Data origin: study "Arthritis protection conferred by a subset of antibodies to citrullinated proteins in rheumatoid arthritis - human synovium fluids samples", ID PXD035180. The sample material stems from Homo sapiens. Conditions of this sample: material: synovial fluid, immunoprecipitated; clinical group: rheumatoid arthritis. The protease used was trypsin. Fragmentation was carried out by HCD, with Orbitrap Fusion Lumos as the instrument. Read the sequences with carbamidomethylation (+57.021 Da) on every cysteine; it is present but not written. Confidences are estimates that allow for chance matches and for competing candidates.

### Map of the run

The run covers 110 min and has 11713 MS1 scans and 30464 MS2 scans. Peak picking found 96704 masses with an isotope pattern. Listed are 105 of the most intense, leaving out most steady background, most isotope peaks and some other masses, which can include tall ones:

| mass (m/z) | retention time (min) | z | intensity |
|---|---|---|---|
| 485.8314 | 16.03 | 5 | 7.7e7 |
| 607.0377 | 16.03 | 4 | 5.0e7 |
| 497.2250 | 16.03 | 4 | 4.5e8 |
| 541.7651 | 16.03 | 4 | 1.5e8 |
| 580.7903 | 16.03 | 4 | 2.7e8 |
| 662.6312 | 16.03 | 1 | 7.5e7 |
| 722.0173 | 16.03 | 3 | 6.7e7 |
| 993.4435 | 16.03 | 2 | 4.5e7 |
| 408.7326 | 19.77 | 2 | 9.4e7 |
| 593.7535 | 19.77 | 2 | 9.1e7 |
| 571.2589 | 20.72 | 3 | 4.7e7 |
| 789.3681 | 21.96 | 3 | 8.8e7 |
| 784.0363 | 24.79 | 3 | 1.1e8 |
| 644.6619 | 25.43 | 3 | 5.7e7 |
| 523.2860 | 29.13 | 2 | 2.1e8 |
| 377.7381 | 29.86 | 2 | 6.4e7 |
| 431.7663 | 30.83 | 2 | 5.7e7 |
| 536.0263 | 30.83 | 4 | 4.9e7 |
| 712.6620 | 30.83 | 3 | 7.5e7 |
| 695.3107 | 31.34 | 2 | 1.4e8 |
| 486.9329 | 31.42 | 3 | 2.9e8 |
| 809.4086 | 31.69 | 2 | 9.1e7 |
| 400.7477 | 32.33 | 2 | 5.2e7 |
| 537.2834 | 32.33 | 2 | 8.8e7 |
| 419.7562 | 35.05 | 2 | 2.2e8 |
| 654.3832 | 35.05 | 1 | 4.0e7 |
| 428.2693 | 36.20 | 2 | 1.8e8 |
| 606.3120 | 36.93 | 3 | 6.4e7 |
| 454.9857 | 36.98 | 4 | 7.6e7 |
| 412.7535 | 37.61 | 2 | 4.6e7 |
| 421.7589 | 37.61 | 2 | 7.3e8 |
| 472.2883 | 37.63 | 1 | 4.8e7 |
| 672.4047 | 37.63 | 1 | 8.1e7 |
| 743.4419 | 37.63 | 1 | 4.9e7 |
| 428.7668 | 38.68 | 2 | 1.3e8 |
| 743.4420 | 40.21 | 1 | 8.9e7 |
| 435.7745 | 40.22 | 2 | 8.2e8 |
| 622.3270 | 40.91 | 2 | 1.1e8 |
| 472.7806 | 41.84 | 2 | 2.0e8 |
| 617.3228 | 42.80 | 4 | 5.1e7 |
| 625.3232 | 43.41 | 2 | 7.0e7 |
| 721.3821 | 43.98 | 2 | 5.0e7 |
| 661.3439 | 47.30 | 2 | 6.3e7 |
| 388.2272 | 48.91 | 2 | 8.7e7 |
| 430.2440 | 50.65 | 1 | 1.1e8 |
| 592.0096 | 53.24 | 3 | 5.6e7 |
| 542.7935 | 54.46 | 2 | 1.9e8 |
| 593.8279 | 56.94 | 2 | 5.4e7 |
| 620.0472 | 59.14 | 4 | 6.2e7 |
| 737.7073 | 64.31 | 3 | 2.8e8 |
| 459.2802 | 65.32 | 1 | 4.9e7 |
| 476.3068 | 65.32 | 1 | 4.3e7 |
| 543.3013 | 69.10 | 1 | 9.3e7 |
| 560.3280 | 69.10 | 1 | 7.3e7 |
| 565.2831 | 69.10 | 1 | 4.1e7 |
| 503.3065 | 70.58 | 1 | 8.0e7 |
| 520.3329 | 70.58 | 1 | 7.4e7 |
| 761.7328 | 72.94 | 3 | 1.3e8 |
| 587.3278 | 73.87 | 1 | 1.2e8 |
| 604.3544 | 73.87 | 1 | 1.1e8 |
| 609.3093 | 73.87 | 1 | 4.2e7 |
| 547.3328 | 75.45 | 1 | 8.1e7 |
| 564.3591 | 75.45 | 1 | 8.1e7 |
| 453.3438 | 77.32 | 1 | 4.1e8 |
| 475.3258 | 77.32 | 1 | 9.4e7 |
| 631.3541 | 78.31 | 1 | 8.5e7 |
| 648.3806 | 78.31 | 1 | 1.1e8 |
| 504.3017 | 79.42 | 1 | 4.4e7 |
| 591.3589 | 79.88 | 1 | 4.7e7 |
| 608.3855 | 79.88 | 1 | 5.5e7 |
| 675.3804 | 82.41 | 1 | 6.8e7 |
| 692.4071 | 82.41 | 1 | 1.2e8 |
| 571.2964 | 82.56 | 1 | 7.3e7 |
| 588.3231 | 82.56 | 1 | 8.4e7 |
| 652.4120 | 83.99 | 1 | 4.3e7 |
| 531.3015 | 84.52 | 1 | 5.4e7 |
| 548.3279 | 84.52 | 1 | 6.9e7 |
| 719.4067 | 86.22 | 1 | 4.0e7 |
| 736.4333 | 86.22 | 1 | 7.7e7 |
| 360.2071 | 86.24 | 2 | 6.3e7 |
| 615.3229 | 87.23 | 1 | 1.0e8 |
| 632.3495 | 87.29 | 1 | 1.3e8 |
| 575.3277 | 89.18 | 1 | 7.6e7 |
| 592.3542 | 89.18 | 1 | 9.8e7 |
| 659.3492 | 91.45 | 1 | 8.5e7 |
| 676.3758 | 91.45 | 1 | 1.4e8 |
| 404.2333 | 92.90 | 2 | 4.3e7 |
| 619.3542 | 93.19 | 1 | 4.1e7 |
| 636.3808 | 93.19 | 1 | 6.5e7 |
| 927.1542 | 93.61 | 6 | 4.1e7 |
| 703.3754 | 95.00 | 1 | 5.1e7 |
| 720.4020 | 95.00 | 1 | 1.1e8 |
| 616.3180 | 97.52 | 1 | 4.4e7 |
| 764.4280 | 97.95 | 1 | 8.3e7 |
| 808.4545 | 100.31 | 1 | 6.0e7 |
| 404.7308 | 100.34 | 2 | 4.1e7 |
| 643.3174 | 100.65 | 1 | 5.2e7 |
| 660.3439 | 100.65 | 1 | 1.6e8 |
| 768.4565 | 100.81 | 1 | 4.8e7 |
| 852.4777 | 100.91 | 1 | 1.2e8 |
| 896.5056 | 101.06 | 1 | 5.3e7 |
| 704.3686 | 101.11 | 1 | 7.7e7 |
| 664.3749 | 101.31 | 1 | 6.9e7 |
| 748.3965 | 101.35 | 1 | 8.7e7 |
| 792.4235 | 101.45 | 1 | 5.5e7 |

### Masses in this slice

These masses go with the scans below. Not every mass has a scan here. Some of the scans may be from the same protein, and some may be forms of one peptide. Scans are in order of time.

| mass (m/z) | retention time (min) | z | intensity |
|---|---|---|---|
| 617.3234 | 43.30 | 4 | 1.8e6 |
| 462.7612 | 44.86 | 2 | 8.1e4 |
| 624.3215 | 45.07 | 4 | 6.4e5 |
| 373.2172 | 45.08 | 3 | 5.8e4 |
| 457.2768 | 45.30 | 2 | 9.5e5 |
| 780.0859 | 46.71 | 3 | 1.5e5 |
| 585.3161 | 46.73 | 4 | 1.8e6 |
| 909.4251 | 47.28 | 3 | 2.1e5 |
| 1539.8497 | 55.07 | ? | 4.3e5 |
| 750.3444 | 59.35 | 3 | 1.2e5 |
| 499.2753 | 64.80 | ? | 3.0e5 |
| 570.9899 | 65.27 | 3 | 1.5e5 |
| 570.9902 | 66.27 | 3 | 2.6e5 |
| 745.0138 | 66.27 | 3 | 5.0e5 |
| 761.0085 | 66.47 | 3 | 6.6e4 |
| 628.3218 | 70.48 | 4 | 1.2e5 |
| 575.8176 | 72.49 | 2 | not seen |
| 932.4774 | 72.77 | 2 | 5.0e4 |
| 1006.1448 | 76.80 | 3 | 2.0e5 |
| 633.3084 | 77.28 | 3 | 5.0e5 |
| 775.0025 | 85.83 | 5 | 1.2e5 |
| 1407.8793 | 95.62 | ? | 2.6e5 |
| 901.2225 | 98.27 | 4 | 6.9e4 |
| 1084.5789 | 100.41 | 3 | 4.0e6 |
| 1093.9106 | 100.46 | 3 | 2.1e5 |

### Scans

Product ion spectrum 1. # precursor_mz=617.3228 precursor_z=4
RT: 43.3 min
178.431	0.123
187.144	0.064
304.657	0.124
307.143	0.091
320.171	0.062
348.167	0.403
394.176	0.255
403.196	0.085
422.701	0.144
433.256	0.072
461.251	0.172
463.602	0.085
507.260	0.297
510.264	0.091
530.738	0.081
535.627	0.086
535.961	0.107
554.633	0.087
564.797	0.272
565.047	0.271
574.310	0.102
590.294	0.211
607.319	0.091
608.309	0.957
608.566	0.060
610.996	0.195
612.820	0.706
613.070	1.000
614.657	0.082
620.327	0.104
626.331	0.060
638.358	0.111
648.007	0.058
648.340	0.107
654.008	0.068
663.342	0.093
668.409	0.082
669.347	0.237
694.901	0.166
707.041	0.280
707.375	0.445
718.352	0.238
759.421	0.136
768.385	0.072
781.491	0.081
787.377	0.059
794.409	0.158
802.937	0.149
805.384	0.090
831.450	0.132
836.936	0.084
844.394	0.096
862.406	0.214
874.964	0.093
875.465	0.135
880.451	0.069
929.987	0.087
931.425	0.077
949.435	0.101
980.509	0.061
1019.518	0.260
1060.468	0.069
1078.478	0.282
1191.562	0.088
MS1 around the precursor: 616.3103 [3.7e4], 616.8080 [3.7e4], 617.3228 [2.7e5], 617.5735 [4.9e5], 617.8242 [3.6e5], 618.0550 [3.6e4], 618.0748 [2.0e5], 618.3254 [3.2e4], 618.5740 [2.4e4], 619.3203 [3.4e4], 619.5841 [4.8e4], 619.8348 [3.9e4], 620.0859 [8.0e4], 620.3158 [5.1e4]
Best hit: no reliable match

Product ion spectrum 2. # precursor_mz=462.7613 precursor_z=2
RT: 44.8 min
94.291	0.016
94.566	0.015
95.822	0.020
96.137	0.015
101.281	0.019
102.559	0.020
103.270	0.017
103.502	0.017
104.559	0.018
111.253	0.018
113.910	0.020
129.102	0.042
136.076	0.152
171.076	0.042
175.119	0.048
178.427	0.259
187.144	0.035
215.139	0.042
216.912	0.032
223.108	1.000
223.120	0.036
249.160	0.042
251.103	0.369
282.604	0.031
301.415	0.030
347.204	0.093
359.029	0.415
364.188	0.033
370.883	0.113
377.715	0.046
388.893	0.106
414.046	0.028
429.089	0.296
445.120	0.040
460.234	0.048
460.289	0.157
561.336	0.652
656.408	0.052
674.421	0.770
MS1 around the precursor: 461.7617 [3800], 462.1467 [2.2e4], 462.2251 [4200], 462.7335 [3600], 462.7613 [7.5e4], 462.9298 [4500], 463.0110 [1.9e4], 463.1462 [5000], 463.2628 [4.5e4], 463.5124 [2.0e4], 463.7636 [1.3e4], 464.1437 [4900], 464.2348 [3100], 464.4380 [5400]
Best hit: YSITAKNK (leaning)
From: Titin (TTN, Q8WZ42), if the peptide is right
What each peak is: y4 at 460.289 | y5 at 561.336 | y6 at 674.421 | b2 at 251.103 | b3 at 364.188 | y1-H2O at 129.102 | y6-H2O at 656.408 | a2 at 223.108 | internal IT-CO at 187.144 | internal IT at 215.139 | immonium Y at 136.076

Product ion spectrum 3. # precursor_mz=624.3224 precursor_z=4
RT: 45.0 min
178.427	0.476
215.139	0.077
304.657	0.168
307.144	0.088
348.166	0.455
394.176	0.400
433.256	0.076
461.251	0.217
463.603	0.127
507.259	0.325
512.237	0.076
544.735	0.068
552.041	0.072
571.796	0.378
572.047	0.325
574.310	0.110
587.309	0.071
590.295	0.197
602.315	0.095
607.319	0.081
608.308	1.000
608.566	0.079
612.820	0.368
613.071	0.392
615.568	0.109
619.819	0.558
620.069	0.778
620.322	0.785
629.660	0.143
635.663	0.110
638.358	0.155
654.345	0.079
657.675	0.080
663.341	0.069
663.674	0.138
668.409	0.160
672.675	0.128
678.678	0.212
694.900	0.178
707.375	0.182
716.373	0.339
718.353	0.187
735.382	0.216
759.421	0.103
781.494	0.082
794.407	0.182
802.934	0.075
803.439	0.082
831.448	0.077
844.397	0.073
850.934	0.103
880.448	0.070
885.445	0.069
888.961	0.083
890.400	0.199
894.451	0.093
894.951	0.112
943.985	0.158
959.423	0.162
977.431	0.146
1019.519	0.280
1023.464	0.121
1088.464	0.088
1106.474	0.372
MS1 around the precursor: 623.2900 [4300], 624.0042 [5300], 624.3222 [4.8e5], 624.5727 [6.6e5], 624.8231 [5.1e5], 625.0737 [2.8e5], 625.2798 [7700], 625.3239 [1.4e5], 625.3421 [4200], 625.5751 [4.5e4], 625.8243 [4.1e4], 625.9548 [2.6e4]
Best hit: RETSRLVW(+31.99)TVVDANVQTLSCK (doubtful)
From: Titin (TTN, Q8WZ42), if the peptide is right
What each peak is: y2 at 307.144 | y3 at 394.176 | y4 at 507.259 | y5 at 608.308 | y5 2+ at 304.657 | b16 2+ at 943.985 | b16 3+ at 629.660 | b17 3+ at 663.341 | y5-H2O at 590.295 | y6-H2O at 718.353 | precursor-H2O 4+ at 619.819 | precursor-NH3 4+ at 620.069 | precursor-NH3 4+ 13C at 620.322 | b17 3+ 13C at 663.674

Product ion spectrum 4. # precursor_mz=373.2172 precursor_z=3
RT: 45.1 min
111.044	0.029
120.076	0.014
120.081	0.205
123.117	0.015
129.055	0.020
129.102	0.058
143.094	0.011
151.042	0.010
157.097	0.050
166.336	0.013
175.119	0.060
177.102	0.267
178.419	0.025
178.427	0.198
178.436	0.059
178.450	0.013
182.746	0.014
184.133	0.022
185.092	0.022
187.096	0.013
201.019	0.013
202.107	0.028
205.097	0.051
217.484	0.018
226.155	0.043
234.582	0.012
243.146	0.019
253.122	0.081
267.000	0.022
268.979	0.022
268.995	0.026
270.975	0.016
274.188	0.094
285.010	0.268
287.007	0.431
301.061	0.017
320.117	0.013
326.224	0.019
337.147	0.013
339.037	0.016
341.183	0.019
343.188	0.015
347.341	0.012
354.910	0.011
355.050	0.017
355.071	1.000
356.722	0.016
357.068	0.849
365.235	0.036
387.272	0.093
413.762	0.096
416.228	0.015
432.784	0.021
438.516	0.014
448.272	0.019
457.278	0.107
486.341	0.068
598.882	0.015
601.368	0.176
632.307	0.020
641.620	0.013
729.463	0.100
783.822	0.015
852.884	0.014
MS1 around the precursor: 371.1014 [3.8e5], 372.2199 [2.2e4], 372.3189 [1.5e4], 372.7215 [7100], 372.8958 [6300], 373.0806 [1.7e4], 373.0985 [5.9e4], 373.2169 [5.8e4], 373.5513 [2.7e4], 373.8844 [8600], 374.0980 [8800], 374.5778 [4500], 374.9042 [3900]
Best hit: GFSPKDVLVR (confident)
From: Immunoglobulin heavy constant alpha 1 (IGHA1, P01876) (or a close relative)
What each peak is: y1 at 175.119 | y2 at 274.188 | y3 at 387.272 | y4 at 486.341 | y5 at 601.368 | y6 at 729.463 | y6 2+ at 365.235 | y7 2+ at 413.762 | y8 2+ at 457.278 | b2 at 205.097 | b6 at 632.307 | y6-NH3 2+ at 356.722 | y8-H2O 2+ at 448.272 | a2 at 177.102 | internal PKD at 341.183 | immonium F at 120.081

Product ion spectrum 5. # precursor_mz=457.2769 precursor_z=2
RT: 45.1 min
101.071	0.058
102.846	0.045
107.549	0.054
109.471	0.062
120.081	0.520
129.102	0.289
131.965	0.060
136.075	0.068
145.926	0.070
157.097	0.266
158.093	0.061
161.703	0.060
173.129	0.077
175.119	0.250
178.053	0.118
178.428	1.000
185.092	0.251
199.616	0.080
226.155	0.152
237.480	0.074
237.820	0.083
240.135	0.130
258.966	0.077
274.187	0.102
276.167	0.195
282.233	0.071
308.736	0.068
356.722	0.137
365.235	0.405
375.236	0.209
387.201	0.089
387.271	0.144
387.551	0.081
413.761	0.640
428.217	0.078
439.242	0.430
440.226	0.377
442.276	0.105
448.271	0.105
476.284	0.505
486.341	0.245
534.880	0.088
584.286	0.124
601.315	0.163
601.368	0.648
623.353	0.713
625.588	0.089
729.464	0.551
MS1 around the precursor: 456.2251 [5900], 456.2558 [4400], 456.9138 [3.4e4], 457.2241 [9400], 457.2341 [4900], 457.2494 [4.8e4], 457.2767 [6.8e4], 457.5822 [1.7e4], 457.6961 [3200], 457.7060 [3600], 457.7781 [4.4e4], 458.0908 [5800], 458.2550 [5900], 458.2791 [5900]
Against scan 4, this peptide measures about 204.09 Da lighter. Shared peaks include scan 4's y1, y2, y3, y4, y5, y6, y6 2+ and y7 2+. Moved by the same mass: scan 4's b6 to 428.217 (b4 here).
Best hit: SPKDVLVR (confident)
From: Immunoglobulin heavy constant alpha 1 (IGHA1, P01876) (or a close relative)
What each peak is: y1 at 175.119 | y2 at 274.187 | y3 at 387.271 | y4 at 486.341 | y5 at 601.368 | y6 at 729.464 | y6 2+ at 365.235 | y7 2+ at 413.761 | b2 at 185.092 | b4 at 428.217 | y1-NH3 at 158.093 | y6-NH3 2+ at 356.722 | a2 at 157.097 | precursor-H2O 2+ at 448.271

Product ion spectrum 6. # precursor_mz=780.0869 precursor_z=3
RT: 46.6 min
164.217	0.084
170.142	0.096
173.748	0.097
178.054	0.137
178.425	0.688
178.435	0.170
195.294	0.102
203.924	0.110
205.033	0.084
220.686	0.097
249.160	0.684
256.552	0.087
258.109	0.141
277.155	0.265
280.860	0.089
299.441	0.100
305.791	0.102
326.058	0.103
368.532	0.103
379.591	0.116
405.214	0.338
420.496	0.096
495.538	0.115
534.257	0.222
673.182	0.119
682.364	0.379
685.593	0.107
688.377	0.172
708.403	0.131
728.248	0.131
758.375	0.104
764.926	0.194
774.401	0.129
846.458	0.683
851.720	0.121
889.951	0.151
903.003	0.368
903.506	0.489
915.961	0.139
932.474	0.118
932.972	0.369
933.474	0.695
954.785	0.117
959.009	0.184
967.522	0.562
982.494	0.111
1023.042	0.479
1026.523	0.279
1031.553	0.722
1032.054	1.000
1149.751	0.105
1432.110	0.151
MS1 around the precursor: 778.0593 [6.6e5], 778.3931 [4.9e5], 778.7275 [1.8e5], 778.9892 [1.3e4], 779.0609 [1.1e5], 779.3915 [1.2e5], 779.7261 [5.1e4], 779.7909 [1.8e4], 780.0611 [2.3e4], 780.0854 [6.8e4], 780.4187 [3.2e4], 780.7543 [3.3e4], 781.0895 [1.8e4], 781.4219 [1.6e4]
Best hit: YLQEIYNSNNQKIVNLKEK (fairly confident)
From: Fibrinogen gamma chain (FGG, P02679)
What each peak is: y13 2+ at 764.926 | y14 2+ at 846.458 | y15 2+ at 903.003 | y16 2+ at 967.522 | y17 2+ at 1031.553 | b2 at 277.155 | b3 at 405.214 | b4 at 534.257 | b17 2+ at 1032.054 | b17-H2O 2+ at 1023.042 | a2 at 249.160 | internal QE at 258.109 | y15 2+ 13C at 903.506

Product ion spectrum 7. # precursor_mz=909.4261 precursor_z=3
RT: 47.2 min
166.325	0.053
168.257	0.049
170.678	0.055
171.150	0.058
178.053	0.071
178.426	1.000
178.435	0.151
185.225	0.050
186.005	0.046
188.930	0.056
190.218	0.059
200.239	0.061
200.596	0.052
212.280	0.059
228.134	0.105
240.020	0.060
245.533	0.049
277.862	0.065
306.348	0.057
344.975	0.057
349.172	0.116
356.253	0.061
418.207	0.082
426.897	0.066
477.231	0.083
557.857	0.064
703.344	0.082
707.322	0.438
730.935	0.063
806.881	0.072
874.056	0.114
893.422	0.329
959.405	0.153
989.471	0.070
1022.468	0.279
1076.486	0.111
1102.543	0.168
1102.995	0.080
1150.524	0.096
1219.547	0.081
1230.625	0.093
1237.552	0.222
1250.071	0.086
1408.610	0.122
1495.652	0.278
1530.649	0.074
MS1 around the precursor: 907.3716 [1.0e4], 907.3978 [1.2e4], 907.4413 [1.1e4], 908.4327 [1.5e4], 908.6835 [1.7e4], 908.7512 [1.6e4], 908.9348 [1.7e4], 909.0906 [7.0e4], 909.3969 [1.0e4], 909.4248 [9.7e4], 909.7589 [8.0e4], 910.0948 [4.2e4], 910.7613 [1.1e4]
Best hit: EPREPGHLEESYAQ(+0.98)QTTLEYGYK (doubtful)
From: Titin (TTN, Q8WZ42), if the peptide is right
What each peak is: y9 at 1102.543 | b13 at 1495.652 | y17-NH3 2+ at 1022.468

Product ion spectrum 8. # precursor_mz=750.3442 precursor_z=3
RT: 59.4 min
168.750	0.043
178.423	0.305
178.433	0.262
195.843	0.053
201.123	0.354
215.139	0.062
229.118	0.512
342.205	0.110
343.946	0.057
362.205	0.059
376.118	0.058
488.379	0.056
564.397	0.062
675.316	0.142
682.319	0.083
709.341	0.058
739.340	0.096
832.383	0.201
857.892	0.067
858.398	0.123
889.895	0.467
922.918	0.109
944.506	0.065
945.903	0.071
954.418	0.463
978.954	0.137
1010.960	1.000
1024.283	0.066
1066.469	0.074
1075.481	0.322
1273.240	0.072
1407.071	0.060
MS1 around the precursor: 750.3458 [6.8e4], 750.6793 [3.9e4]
Best hit: VELEDWNGRTSTADYAM(+15.99)FK (fairly confident)
From: Fibrinogen gamma chain (FGG, P02679)
What each peak is: y5 at 675.316 | y12 2+ at 682.319 | y13 2+ at 739.340 | y14 2+ at 832.383 | y15 2+ at 889.895 | y16 2+ at 954.418 | y17 2+ at 1010.960 | y18 2+ at 1075.481 | b2 at 229.118 | b3 at 342.205 | y15-CH4SO 2+ at 857.892 | y16-NH3 2+ at 945.903 | y17-CH4SO 2+ at 978.954 | y18-H2O 2+ at 1066.469 | a2 at 201.123 | y15-CH4SO 2+ 13C at 858.398

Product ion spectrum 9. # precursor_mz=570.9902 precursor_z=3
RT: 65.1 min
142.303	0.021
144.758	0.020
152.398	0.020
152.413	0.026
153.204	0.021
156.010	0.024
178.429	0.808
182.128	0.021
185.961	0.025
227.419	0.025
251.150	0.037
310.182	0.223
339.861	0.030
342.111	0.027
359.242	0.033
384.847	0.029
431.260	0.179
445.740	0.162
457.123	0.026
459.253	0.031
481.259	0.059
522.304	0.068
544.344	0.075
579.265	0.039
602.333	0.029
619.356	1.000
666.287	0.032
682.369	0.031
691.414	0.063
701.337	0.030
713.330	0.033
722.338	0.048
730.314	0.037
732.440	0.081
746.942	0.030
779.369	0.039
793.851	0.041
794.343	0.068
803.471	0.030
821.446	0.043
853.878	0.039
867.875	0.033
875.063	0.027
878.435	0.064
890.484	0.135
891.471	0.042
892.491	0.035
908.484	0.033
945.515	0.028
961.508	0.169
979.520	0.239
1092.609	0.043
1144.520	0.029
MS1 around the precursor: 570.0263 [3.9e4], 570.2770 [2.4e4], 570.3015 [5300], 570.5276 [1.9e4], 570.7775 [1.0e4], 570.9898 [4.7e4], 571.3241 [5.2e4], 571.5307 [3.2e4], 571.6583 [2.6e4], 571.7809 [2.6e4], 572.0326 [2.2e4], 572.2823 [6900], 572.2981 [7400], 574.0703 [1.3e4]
Best hit: IHLIS(+27.99)TQSAIPYALR (tentative); else IHLIST(+27.99)QSAIPYALR (doubtful)
The doubt is over which residue is modified.
From: Fibrinogen gamma chain (FGG, P02679), if the peptide is right
What each peak is, taking the likeliest candidate: y3 at 359.242 | y4 at 522.304 | y5 at 619.356 | y5 2+ at 310.182 | y6 at 732.440 | y7 at 803.471 | b2 at 251.150 | b7 at 821.446 | b8 at 908.484 | b9 at 979.520 | b10 at 1092.609 | y5-NH3 at 602.333 | b8-H2O 2+ at 445.740 | b9-H2O at 961.508 | b9-H2O 2+ at 481.259

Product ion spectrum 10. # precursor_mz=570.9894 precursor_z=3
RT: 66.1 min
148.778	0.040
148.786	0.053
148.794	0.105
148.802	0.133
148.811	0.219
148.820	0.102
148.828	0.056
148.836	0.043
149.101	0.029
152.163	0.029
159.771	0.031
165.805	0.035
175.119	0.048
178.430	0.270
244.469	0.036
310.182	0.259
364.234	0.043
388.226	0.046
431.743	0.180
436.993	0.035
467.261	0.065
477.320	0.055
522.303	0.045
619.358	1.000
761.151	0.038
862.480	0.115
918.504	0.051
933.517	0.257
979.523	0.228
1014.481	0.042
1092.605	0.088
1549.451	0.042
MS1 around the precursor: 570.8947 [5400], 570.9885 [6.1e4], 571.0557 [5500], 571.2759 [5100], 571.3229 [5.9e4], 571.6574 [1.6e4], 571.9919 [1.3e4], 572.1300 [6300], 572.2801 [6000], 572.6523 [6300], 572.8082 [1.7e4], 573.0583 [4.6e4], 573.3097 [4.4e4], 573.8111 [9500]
Best hit: IHLISTQS(+27.99)AIPYALR (leaning)
From: Fibrinogen gamma chain (FGG, P02679), if the peptide is right
What each peak is: y1 at 175.119 | y4 at 522.303 | y5 at 619.358 | y5 2+ at 310.182 | y8 at 918.504 | b3 at 364.234 | b4 at 477.320 | b9 at 979.523 | b10 at 1092.605 | b7-H2O 2+ at 388.226

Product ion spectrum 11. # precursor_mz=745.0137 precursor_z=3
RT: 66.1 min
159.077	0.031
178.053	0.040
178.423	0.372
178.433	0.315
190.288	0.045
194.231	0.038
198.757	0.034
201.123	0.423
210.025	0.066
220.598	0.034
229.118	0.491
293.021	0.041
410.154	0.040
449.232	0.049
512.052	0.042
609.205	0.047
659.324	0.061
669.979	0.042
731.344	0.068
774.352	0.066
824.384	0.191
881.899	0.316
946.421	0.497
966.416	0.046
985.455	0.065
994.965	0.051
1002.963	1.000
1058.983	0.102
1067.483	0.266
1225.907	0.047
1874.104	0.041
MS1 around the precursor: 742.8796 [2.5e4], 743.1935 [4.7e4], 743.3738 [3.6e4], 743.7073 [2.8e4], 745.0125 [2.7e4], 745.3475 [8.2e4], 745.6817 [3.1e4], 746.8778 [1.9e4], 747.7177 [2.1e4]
Relative to scan 8, this peptide measures about 15.99 Da lighter. Recurring here: that scan's b2. Shifted by that mass, divided by the ion's charge: scan 8's y5 to 659.324, y13 2+ to 731.344, y14 2+ to 824.384, y15 2+ to 881.899, y17 2+ to 1002.963.
Best hit: VELEDWNGRTSTADYAMFK (fairly confident)
From: Fibrinogen gamma chain (FGG, P02679)
What each peak is: y5 at 659.324 | y6 at 774.352 | y13 2+ at 731.344 | y14 2+ at 824.384 | y15 2+ at 881.899 | y17 2+ at 1002.963 | y18 2+ at 1067.483 | b2 at 229.118 | a2 at 201.123

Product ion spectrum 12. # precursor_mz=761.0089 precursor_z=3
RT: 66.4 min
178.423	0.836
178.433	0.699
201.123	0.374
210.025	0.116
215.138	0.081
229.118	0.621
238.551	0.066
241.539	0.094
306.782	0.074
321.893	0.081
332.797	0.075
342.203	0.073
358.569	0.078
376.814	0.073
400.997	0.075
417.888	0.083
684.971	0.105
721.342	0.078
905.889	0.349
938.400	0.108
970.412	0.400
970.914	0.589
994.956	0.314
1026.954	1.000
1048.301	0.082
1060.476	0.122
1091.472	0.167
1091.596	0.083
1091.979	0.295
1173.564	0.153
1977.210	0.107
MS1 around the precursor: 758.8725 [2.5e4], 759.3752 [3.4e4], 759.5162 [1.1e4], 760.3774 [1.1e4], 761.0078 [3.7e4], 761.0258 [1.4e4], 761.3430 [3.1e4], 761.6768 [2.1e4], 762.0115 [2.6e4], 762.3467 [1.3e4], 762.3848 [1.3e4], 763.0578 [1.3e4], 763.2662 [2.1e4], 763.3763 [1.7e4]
Best hit: VELEDW(+31.99)NGRTSTADYAM(+15.99)FK (doubtful)
From: Fibrinogen gamma chain (FGG, P02679), if the peptide is right
What each peak is: y15 2+ at 905.889 | y16 2+ at 970.412 | y17 2+ at 1026.954 | y17 3+ at 684.971 | y18 2+ at 1091.472 | b2 at 229.118 | b3 at 342.203 | y17-CH4SO 2+ at 994.956 | a2 at 201.123 | y16 2+ 13C at 970.914 | y18 2+ 13C at 1091.979

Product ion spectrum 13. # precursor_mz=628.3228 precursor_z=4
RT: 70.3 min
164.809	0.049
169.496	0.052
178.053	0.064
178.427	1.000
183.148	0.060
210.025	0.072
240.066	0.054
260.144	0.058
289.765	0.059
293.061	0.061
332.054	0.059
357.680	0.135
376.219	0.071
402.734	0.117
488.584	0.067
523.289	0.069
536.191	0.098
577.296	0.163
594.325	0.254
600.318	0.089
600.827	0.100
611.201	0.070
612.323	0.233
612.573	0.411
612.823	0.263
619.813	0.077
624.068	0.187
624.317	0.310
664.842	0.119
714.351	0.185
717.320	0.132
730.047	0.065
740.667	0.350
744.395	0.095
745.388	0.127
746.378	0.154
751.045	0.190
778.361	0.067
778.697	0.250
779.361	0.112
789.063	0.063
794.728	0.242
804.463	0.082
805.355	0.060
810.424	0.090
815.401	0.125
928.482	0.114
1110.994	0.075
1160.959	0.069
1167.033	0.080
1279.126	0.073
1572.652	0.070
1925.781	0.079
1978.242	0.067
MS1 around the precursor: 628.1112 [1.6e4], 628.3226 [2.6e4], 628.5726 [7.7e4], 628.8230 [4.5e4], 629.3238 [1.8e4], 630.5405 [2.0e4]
Best hit: KMLEEIM(+15.99)KYEASILTHDSSIR (confident)
From: Fibrinogen gamma chain (FGG, P02679)
What each peak is: y5 at 577.296 | y6 at 714.351 | y6 2+ at 357.680 | y7 at 815.401 | y8 at 928.482 | y11 2+ at 600.318 | y12 2+ at 664.842 | y13 2+ at 746.378 | y14 2+ at 810.424 | y19 3+ at 751.045 | y20 3+ at 794.728 | b2 at 260.144 | b6 at 744.395 | precursor-CH4SO 4+ at 612.323 | precursor-NH3 4+ at 624.068 | precursor-CH4SO 4+ 13C at 612.573 | precursor-CH4SO 4+ 13C2 at 612.823 | precursor-NH3 4+ 13C at 624.317

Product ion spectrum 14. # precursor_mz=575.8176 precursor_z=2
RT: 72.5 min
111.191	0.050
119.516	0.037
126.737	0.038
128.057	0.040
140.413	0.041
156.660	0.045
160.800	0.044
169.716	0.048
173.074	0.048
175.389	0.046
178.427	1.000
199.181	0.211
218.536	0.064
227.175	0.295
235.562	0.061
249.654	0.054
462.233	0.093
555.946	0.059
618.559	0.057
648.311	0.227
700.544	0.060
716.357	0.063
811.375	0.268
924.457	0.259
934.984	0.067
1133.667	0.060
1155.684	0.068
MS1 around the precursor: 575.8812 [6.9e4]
Best hit: LLIYWAS(+27.99)TR (tentative); else LLIYWAST(+27.99)R (doubtful)
The doubt is over which residue is modified.
From: Immunoglobulin kappa variable 4-1 (IGKV4-1, P06312)
What each peak is, taking the likeliest candidate: y4 at 462.233 | y5 at 648.311 | y6 at 811.375 | y7 at 924.457 | b2 at 227.175 | a2 at 199.181

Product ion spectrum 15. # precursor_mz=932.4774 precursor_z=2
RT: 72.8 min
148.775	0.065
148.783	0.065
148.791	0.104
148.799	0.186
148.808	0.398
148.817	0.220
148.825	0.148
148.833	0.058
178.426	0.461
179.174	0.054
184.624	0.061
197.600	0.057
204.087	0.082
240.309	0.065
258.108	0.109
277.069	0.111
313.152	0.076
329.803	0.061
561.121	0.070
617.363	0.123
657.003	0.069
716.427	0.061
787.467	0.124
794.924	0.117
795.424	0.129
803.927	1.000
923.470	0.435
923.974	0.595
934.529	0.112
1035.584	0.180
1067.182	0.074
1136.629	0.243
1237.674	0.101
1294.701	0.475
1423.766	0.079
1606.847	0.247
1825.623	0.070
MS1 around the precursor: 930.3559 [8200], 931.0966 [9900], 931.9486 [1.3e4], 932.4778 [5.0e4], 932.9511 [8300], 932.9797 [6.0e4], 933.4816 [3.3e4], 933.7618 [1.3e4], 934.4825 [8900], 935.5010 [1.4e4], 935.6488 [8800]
Best hit: QEPSQGTTTFAVTS(+27.99)ILR (tentative); else QEPSQGTTTFAVT(+27.99)SILR (doubtful)
The doubt is over which residue is modified.
From: Immunoglobulin heavy constant alpha 1 (IGHA1, P01876)
What each peak is, taking the likeliest candidate: y5 at 617.363 | y6 at 716.427 | y7 at 787.467 | y8 at 934.529 | y9 at 1035.584 | y10 at 1136.629 | y11 at 1237.674 | y12 at 1294.701 | y15 at 1606.847 | y15 2+ at 803.927 | b2 at 258.108 | y15-H2O 2+ at 794.924 | precursor-H2O 2+ at 923.470 | precursor-NH3 2+ at 923.974 | internal PSQ at 313.152 | y15-H2O 2+ 13C at 795.424

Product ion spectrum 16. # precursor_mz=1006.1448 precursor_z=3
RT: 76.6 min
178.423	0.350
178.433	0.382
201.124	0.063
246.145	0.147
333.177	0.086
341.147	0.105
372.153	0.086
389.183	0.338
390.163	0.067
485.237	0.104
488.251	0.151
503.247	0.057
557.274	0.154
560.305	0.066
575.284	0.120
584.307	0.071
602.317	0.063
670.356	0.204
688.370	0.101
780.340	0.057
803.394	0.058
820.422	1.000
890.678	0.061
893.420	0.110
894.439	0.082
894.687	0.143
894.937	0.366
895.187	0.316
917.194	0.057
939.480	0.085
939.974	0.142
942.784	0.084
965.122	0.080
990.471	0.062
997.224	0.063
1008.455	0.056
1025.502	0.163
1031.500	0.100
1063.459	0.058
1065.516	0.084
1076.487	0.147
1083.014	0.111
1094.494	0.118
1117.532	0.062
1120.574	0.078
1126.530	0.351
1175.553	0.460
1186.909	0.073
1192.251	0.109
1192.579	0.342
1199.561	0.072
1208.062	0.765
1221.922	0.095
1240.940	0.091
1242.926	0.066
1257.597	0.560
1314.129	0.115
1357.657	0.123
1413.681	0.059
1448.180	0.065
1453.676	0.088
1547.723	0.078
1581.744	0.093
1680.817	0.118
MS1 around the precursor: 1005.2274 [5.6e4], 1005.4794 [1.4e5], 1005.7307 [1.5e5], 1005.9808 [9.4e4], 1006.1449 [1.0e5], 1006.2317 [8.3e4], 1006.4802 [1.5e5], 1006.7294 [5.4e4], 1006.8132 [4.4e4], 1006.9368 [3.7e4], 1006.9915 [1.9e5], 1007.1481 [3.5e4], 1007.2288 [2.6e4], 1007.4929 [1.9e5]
Best hit: SSQSLVYSDGNTYLNWFQQRPGQ(+0.98)SPR (doubtful); else SSQSLVYSDGNTYLN(+0.98)WFQQRPGQSPR (doubtful); else SSQSLVYSDGN(+0.98)TYLNWFQQRPGQSPR (doubtful); else SSQSLVYSDGNTYLNWFQ(+0.98)QRPGQSPR (doubtful)
The doubt is over which residue is modified.
From: Immunoglobulin kappa variable 2-30 (IGKV2-30, P06310) (or a close relative), if the peptide is right
What each peak is, taking the likeliest candidate: y4 at 488.251 | y15 2+ at 939.974 | y17 2+ at 1025.502 | y18 2+ at 1083.014 | y19 2+ at 1126.530 | y20 2+ at 1208.062 | y21 2+ at 1257.597 | y22 2+ at 1314.129 | y23 2+ at 1357.657 | b4 at 390.163 | b5 at 503.247 | b6 at 602.317 | y19-H2O 2+ at 1117.532 | b4-H2O at 372.153 | b5-H2O at 485.237 | b6-H2O at 584.307

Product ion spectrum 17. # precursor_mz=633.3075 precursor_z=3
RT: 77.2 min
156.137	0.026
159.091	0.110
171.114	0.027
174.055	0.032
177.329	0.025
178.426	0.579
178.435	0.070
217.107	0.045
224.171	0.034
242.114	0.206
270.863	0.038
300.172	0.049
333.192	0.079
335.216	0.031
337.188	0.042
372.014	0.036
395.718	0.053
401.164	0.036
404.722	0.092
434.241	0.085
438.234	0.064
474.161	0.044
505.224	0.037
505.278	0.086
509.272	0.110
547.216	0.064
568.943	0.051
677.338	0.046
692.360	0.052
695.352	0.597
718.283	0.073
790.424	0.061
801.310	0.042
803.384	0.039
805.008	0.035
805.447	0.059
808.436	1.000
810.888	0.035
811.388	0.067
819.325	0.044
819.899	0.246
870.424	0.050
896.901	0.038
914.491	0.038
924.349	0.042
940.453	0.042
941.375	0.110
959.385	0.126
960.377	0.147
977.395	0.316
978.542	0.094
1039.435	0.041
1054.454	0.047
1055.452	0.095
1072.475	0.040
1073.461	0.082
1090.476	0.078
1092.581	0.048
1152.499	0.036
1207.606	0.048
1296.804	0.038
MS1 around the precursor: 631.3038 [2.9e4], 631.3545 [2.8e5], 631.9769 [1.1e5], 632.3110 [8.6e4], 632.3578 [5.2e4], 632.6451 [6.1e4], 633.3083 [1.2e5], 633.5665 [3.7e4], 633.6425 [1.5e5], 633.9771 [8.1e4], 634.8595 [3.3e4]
Best hit: ASTPNGYDNGIIWATW(+3.99)K (tentative); else ASTPNGYDNGIIW(+3.99)ATWK (tentative)
The doubt is over which residue is modified.
From: Fibrinogen gamma chain (FGG, P02679)
What each peak is, taking the likeliest candidate: y2 at 337.188 | y3 at 438.234 | y4 at 509.272 | y5 at 695.352 | y6 at 808.436 | y6 2+ at 404.722 | y8 at 978.542 | y9 at 1092.581 | y10 at 1207.606 | y14 2+ at 819.899 | y15 2+ at 870.424 | b10 at 977.395 | b11 at 1090.476 | y5-H2O at 677.338 | y6-H2O at 790.424 | y6-H2O 2+ at 395.718 | y14-H2O 2+ at 810.888 | y14-NH3 2+ at 811.388 | b3-H2O at 242.114 | b10-H2O at 959.385 | b10-NH3 at 960.377 | b11-H2O at 1072.475 | b11-NH3 at 1073.461 | internal GI at 171.114 | internal IW at 300.172 | internal PNGYD at 547.216 | immonium W at 159.091

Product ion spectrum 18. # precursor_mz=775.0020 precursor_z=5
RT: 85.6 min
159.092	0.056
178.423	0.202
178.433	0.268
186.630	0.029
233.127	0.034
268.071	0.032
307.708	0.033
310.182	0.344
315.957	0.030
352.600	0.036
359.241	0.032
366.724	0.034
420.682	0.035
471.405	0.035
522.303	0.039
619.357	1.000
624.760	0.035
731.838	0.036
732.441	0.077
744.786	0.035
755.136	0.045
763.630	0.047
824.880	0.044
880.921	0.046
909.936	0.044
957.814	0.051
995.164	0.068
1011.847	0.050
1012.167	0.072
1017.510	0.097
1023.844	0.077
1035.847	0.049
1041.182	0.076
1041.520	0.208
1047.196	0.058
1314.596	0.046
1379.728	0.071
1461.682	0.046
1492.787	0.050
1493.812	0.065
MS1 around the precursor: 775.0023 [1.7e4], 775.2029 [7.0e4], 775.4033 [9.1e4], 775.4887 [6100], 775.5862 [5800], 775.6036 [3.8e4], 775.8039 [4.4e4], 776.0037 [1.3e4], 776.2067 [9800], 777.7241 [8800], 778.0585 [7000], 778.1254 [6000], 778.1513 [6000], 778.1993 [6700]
Best hit: EGFGHLSPTGTTEFWLGNEKIHLISTQSAIPYALR (tentative)
From: Fibrinogen gamma chain (FGG, P02679), if the peptide is right
What each peak is: y3 at 359.241 | y4 at 522.303 | y5 at 619.357 | y5 2+ at 310.182 | y6 at 732.441 | y6 2+ at 366.724 | b13 at 1314.596 | b16 2+ at 880.921 | b29 3+ at 1047.196 | immonium W at 159.092

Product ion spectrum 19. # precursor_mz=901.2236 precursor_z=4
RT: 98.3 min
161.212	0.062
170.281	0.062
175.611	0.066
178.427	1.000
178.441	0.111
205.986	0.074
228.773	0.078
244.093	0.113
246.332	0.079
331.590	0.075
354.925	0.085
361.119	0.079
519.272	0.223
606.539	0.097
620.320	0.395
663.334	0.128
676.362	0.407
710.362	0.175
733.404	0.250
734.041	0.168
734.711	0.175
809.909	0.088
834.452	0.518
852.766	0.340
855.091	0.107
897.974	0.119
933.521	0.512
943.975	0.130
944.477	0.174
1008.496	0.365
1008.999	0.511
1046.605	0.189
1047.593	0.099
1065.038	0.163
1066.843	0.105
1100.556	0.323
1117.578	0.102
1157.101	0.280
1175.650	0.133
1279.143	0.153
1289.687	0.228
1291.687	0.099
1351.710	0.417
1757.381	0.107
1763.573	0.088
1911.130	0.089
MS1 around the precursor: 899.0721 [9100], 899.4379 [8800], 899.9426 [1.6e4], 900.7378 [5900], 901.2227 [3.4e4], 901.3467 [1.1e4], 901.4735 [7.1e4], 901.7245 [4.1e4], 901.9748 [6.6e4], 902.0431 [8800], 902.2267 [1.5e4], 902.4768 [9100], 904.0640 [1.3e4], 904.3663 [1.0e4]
Best hit: SGNTFRPEVHLLPPPS(+27.99)EELALNELVTLTCLAR (doubtful)
From: Immunoglobulin heavy constant alpha 1 (IGHA1, P01876) (or a close relative), if the peptide is right
What each peak is: y4 at 519.272 | y5 at 620.320 | y6 at 733.404 | y7 at 834.452 | y8 at 933.521 | y9 at 1046.605 | y10 at 1175.650 | y11 at 1289.687 | b12 at 1351.710 | b12 2+ at 676.362 | b17 2+ at 943.975 | b18 2+ at 1008.496 | b19 2+ at 1065.038 | b19 3+ at 710.362 | b20 2+ at 1100.556 | b20 3+ at 734.041 | b21 2+ at 1157.101 | b23 3+ at 852.766 | y20-NH3 2+ at 1117.578 | internal NE at 244.093 | b17 2+ 13C at 944.477 | b18 2+ 13C at 1008.999

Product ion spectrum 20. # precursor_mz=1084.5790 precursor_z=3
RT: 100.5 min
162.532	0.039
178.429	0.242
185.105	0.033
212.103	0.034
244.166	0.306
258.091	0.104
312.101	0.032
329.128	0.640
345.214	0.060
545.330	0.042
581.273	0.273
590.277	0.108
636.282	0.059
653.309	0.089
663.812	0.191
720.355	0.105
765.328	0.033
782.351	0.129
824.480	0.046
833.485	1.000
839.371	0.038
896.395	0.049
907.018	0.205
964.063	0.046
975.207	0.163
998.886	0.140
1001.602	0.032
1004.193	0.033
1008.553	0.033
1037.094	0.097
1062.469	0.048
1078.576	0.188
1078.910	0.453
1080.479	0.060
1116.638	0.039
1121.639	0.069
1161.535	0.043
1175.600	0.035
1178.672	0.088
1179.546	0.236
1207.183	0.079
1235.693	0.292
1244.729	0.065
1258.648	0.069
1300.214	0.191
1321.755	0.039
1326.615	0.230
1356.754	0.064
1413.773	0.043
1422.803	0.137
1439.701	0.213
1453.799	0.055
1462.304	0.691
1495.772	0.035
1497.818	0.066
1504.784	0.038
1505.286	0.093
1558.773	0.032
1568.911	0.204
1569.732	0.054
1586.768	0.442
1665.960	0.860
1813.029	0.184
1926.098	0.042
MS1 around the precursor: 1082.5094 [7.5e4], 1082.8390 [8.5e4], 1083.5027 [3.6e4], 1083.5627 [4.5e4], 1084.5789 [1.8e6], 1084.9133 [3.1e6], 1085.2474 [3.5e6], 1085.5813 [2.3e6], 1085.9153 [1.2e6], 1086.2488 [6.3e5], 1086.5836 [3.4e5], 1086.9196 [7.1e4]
Best hit: PCAPNLEGGPSVFIFPPNIKDVLMISLTPK (tentative); else CPAPNLEGGPSVFIFPPNIKDVLMISLTPK (doubtful)
The order of two neighbouring residues is in doubt.
What each peak is, taking the likeliest candidate: y2 at 244.166 | y3 at 345.214 | y5 at 545.330 | y9 at 1001.602 | y10 at 1116.638 | y11 at 1244.729 | y14 at 1568.911 | y15 at 1665.960 | y15 2+ at 833.485 | y16 at 1813.029 | y16 2+ at 907.018 | y17 at 1926.098 | y18 2+ at 1037.094 | y21 2+ at 1178.672 | y22 2+ at 1207.183 | y23 2+ at 1235.693 | y24 2+ at 1300.214 | y25 2+ at 1356.754 | y26 2+ at 1413.773 | y27 2+ at 1462.304 | y27 3+ at 975.207 | y28 2+ at 1497.818 | y28 3+ at 998.886 | b2 at 258.091 | b3 at 329.128 | b6 at 653.309 | b7 at 782.351 | b8 at 839.371 | b9 at 896.395 | b11 at 1080.479 | b12 at 1179.546 | b13 at 1326.615 | b14 at 1439.701 | b15 at 1586.768 | b22 2+ at 1175.600 | b28 2+ at 1504.784 | y15-H2O 2+ at 824.480 | y20-NH3 2+ at 1121.639 | y27-NH3 2+ at 1453.799 | b6-NH3 at 636.282 | b7-NH3 at 765.328 | b11-H2O at 1062.469 | b12-H2O at 1161.535 | b15-NH3 at 1569.732 | b28-H2O 2+ at 1495.772 | a15 at 1558.773 | precursor-H2O 3+ at 1078.576 | precursor-NH3 3+ at 1078.910 | internal PN at 212.103 | b28 2+ 13C at 1505.286

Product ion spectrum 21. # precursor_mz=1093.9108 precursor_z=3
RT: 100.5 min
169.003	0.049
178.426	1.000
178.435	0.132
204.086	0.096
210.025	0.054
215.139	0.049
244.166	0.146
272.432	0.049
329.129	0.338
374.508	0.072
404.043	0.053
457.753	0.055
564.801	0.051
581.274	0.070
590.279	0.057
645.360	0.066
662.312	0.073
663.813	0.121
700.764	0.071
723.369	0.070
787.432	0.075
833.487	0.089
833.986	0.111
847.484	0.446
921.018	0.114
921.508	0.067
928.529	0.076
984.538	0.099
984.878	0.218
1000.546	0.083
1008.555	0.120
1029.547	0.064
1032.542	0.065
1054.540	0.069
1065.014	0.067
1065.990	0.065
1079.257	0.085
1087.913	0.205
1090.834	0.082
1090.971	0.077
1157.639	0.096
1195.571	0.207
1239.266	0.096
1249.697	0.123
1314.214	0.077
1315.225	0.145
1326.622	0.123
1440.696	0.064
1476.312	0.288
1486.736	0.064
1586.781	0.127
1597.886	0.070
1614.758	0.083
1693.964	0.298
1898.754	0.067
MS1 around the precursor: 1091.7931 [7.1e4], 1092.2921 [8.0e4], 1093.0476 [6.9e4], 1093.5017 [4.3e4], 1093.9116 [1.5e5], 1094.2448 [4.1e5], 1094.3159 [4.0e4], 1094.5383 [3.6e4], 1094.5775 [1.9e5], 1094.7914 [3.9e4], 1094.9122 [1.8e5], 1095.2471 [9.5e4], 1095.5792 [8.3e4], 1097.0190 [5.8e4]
Best hit: CPAPNLEGGPSVFIFPPNIKDVLMIS(+27.99)LTPK (doubtful); else CPAPNLEGGPSVFIFPPNIKDVLMISLT(+27.99)PK (doubtful)
The doubt is over which residue is modified.
What each peak is, taking the likeliest candidate: y2 at 244.166 | y15 at 1693.964 | y15 2+ at 847.484 | y16 2+ at 921.018 | y23 2+ at 1249.697 | y24 2+ at 1314.214 | y27 2+ at 1476.312 | y27 3+ at 984.538 | b3 at 329.129 | b13 at 1326.622 | b15 at 1586.781 | precursor-H2O 3+ at 1087.913 | y27 3+ 13C at 984.878

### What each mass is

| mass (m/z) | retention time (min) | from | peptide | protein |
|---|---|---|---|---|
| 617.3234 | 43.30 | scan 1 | unknown | - |
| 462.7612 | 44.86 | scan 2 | YSITAKNK (uncertain) | TTN, if the peptide is right |
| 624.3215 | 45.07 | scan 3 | RETSRLVW(+31.99)TVVDANVQTLSCK (only a guess) | TTN, if the peptide is right |
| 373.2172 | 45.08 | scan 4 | GFSPKDVLVR | IGHA1 (or a close relative) |
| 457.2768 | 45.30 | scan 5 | SPKDVLVR | IGHA1 (or a close relative) |
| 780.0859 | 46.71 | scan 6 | YLQEIYNSNNQKIVNLKEK | FGG |
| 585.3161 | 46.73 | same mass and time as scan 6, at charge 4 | YLQEIYNSNNQKIVNLKEK | FGG |
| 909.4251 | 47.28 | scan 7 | EPREPGHLEESYAQ(+0.98)QTTLEYGYK (only a guess) | TTN, if the peptide is right |
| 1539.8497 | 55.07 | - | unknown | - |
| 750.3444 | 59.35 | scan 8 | VELEDWNGRTSTADYAM(+15.99)FK | FGG |
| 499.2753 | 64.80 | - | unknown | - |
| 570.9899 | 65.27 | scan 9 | IHLIS(+27.99)TQSAIPYALR (uncertain) | FGG, if the peptide is right |
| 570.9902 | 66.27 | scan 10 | IHLISTQS(+27.99)AIPYALR (uncertain) | FGG, if the peptide is right |
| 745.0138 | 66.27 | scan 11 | VELEDWNGRTSTADYAMFK | FGG |
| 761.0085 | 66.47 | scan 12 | VELEDW(+31.99)NGRTSTADYAM(+15.99)FK (only a guess) | FGG, if the peptide is right |
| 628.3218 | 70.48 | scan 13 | KMLEEIM(+15.99)KYEASILTHDSSIR | FGG |
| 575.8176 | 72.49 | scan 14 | LLIYWAS(+27.99)TR (site uncertain) | IGKV4-1 |
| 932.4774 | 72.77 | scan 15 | QEPSQGTTTFAVTS(+27.99)ILR (site uncertain) | IGHA1 |
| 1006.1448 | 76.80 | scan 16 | SSQSLVYSDGNTYLNWFQQRPGQ(+0.98)SPR (only a guess) | IGKV2-30 (or a close relative), if the peptide is right |
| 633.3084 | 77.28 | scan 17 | ASTPNGYDNGIIWATW(+3.99)K (site uncertain) | FGG |
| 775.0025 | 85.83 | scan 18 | EGFGHLSPTGTTEFWLGNEKIHLISTQSAIPYALR (uncertain) | FGG, if the peptide is right |
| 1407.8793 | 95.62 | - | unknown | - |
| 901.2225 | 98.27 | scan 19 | SGNTFRPEVHLLPPPS(+27.99)EELALNELVTLTCLAR (only a guess) | IGHA1 (or a close relative), if the peptide is right |
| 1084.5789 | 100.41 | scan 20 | PCAPNLEGGPSVFIFPPNIKDVLMISLTPK (only a guess) | - |
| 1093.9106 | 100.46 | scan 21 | CPAPNLEGGPSVFIFPPNIKDVLMIS(+27.99)LTPK (only a guess) | - |

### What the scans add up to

- Scans 4, 5 and 15: 3 peptides of Immunoglobulin heavy constant alpha 1 (IGHA1, P01876). These scans cover residues 254-263 and 283-299 of its 398 residues. 2 of the peptides could also come from a close relative. Scan 19 may belong here too.
- Scans 6, 8, 11, 13 and 17: 4 peptides of Fibrinogen gamma chain (FGG, P02679). These scans cover residues 114-153, 274-292 and 383-399 of its 453 residues. Scans 9, 10, 12 and 18 may belong here too.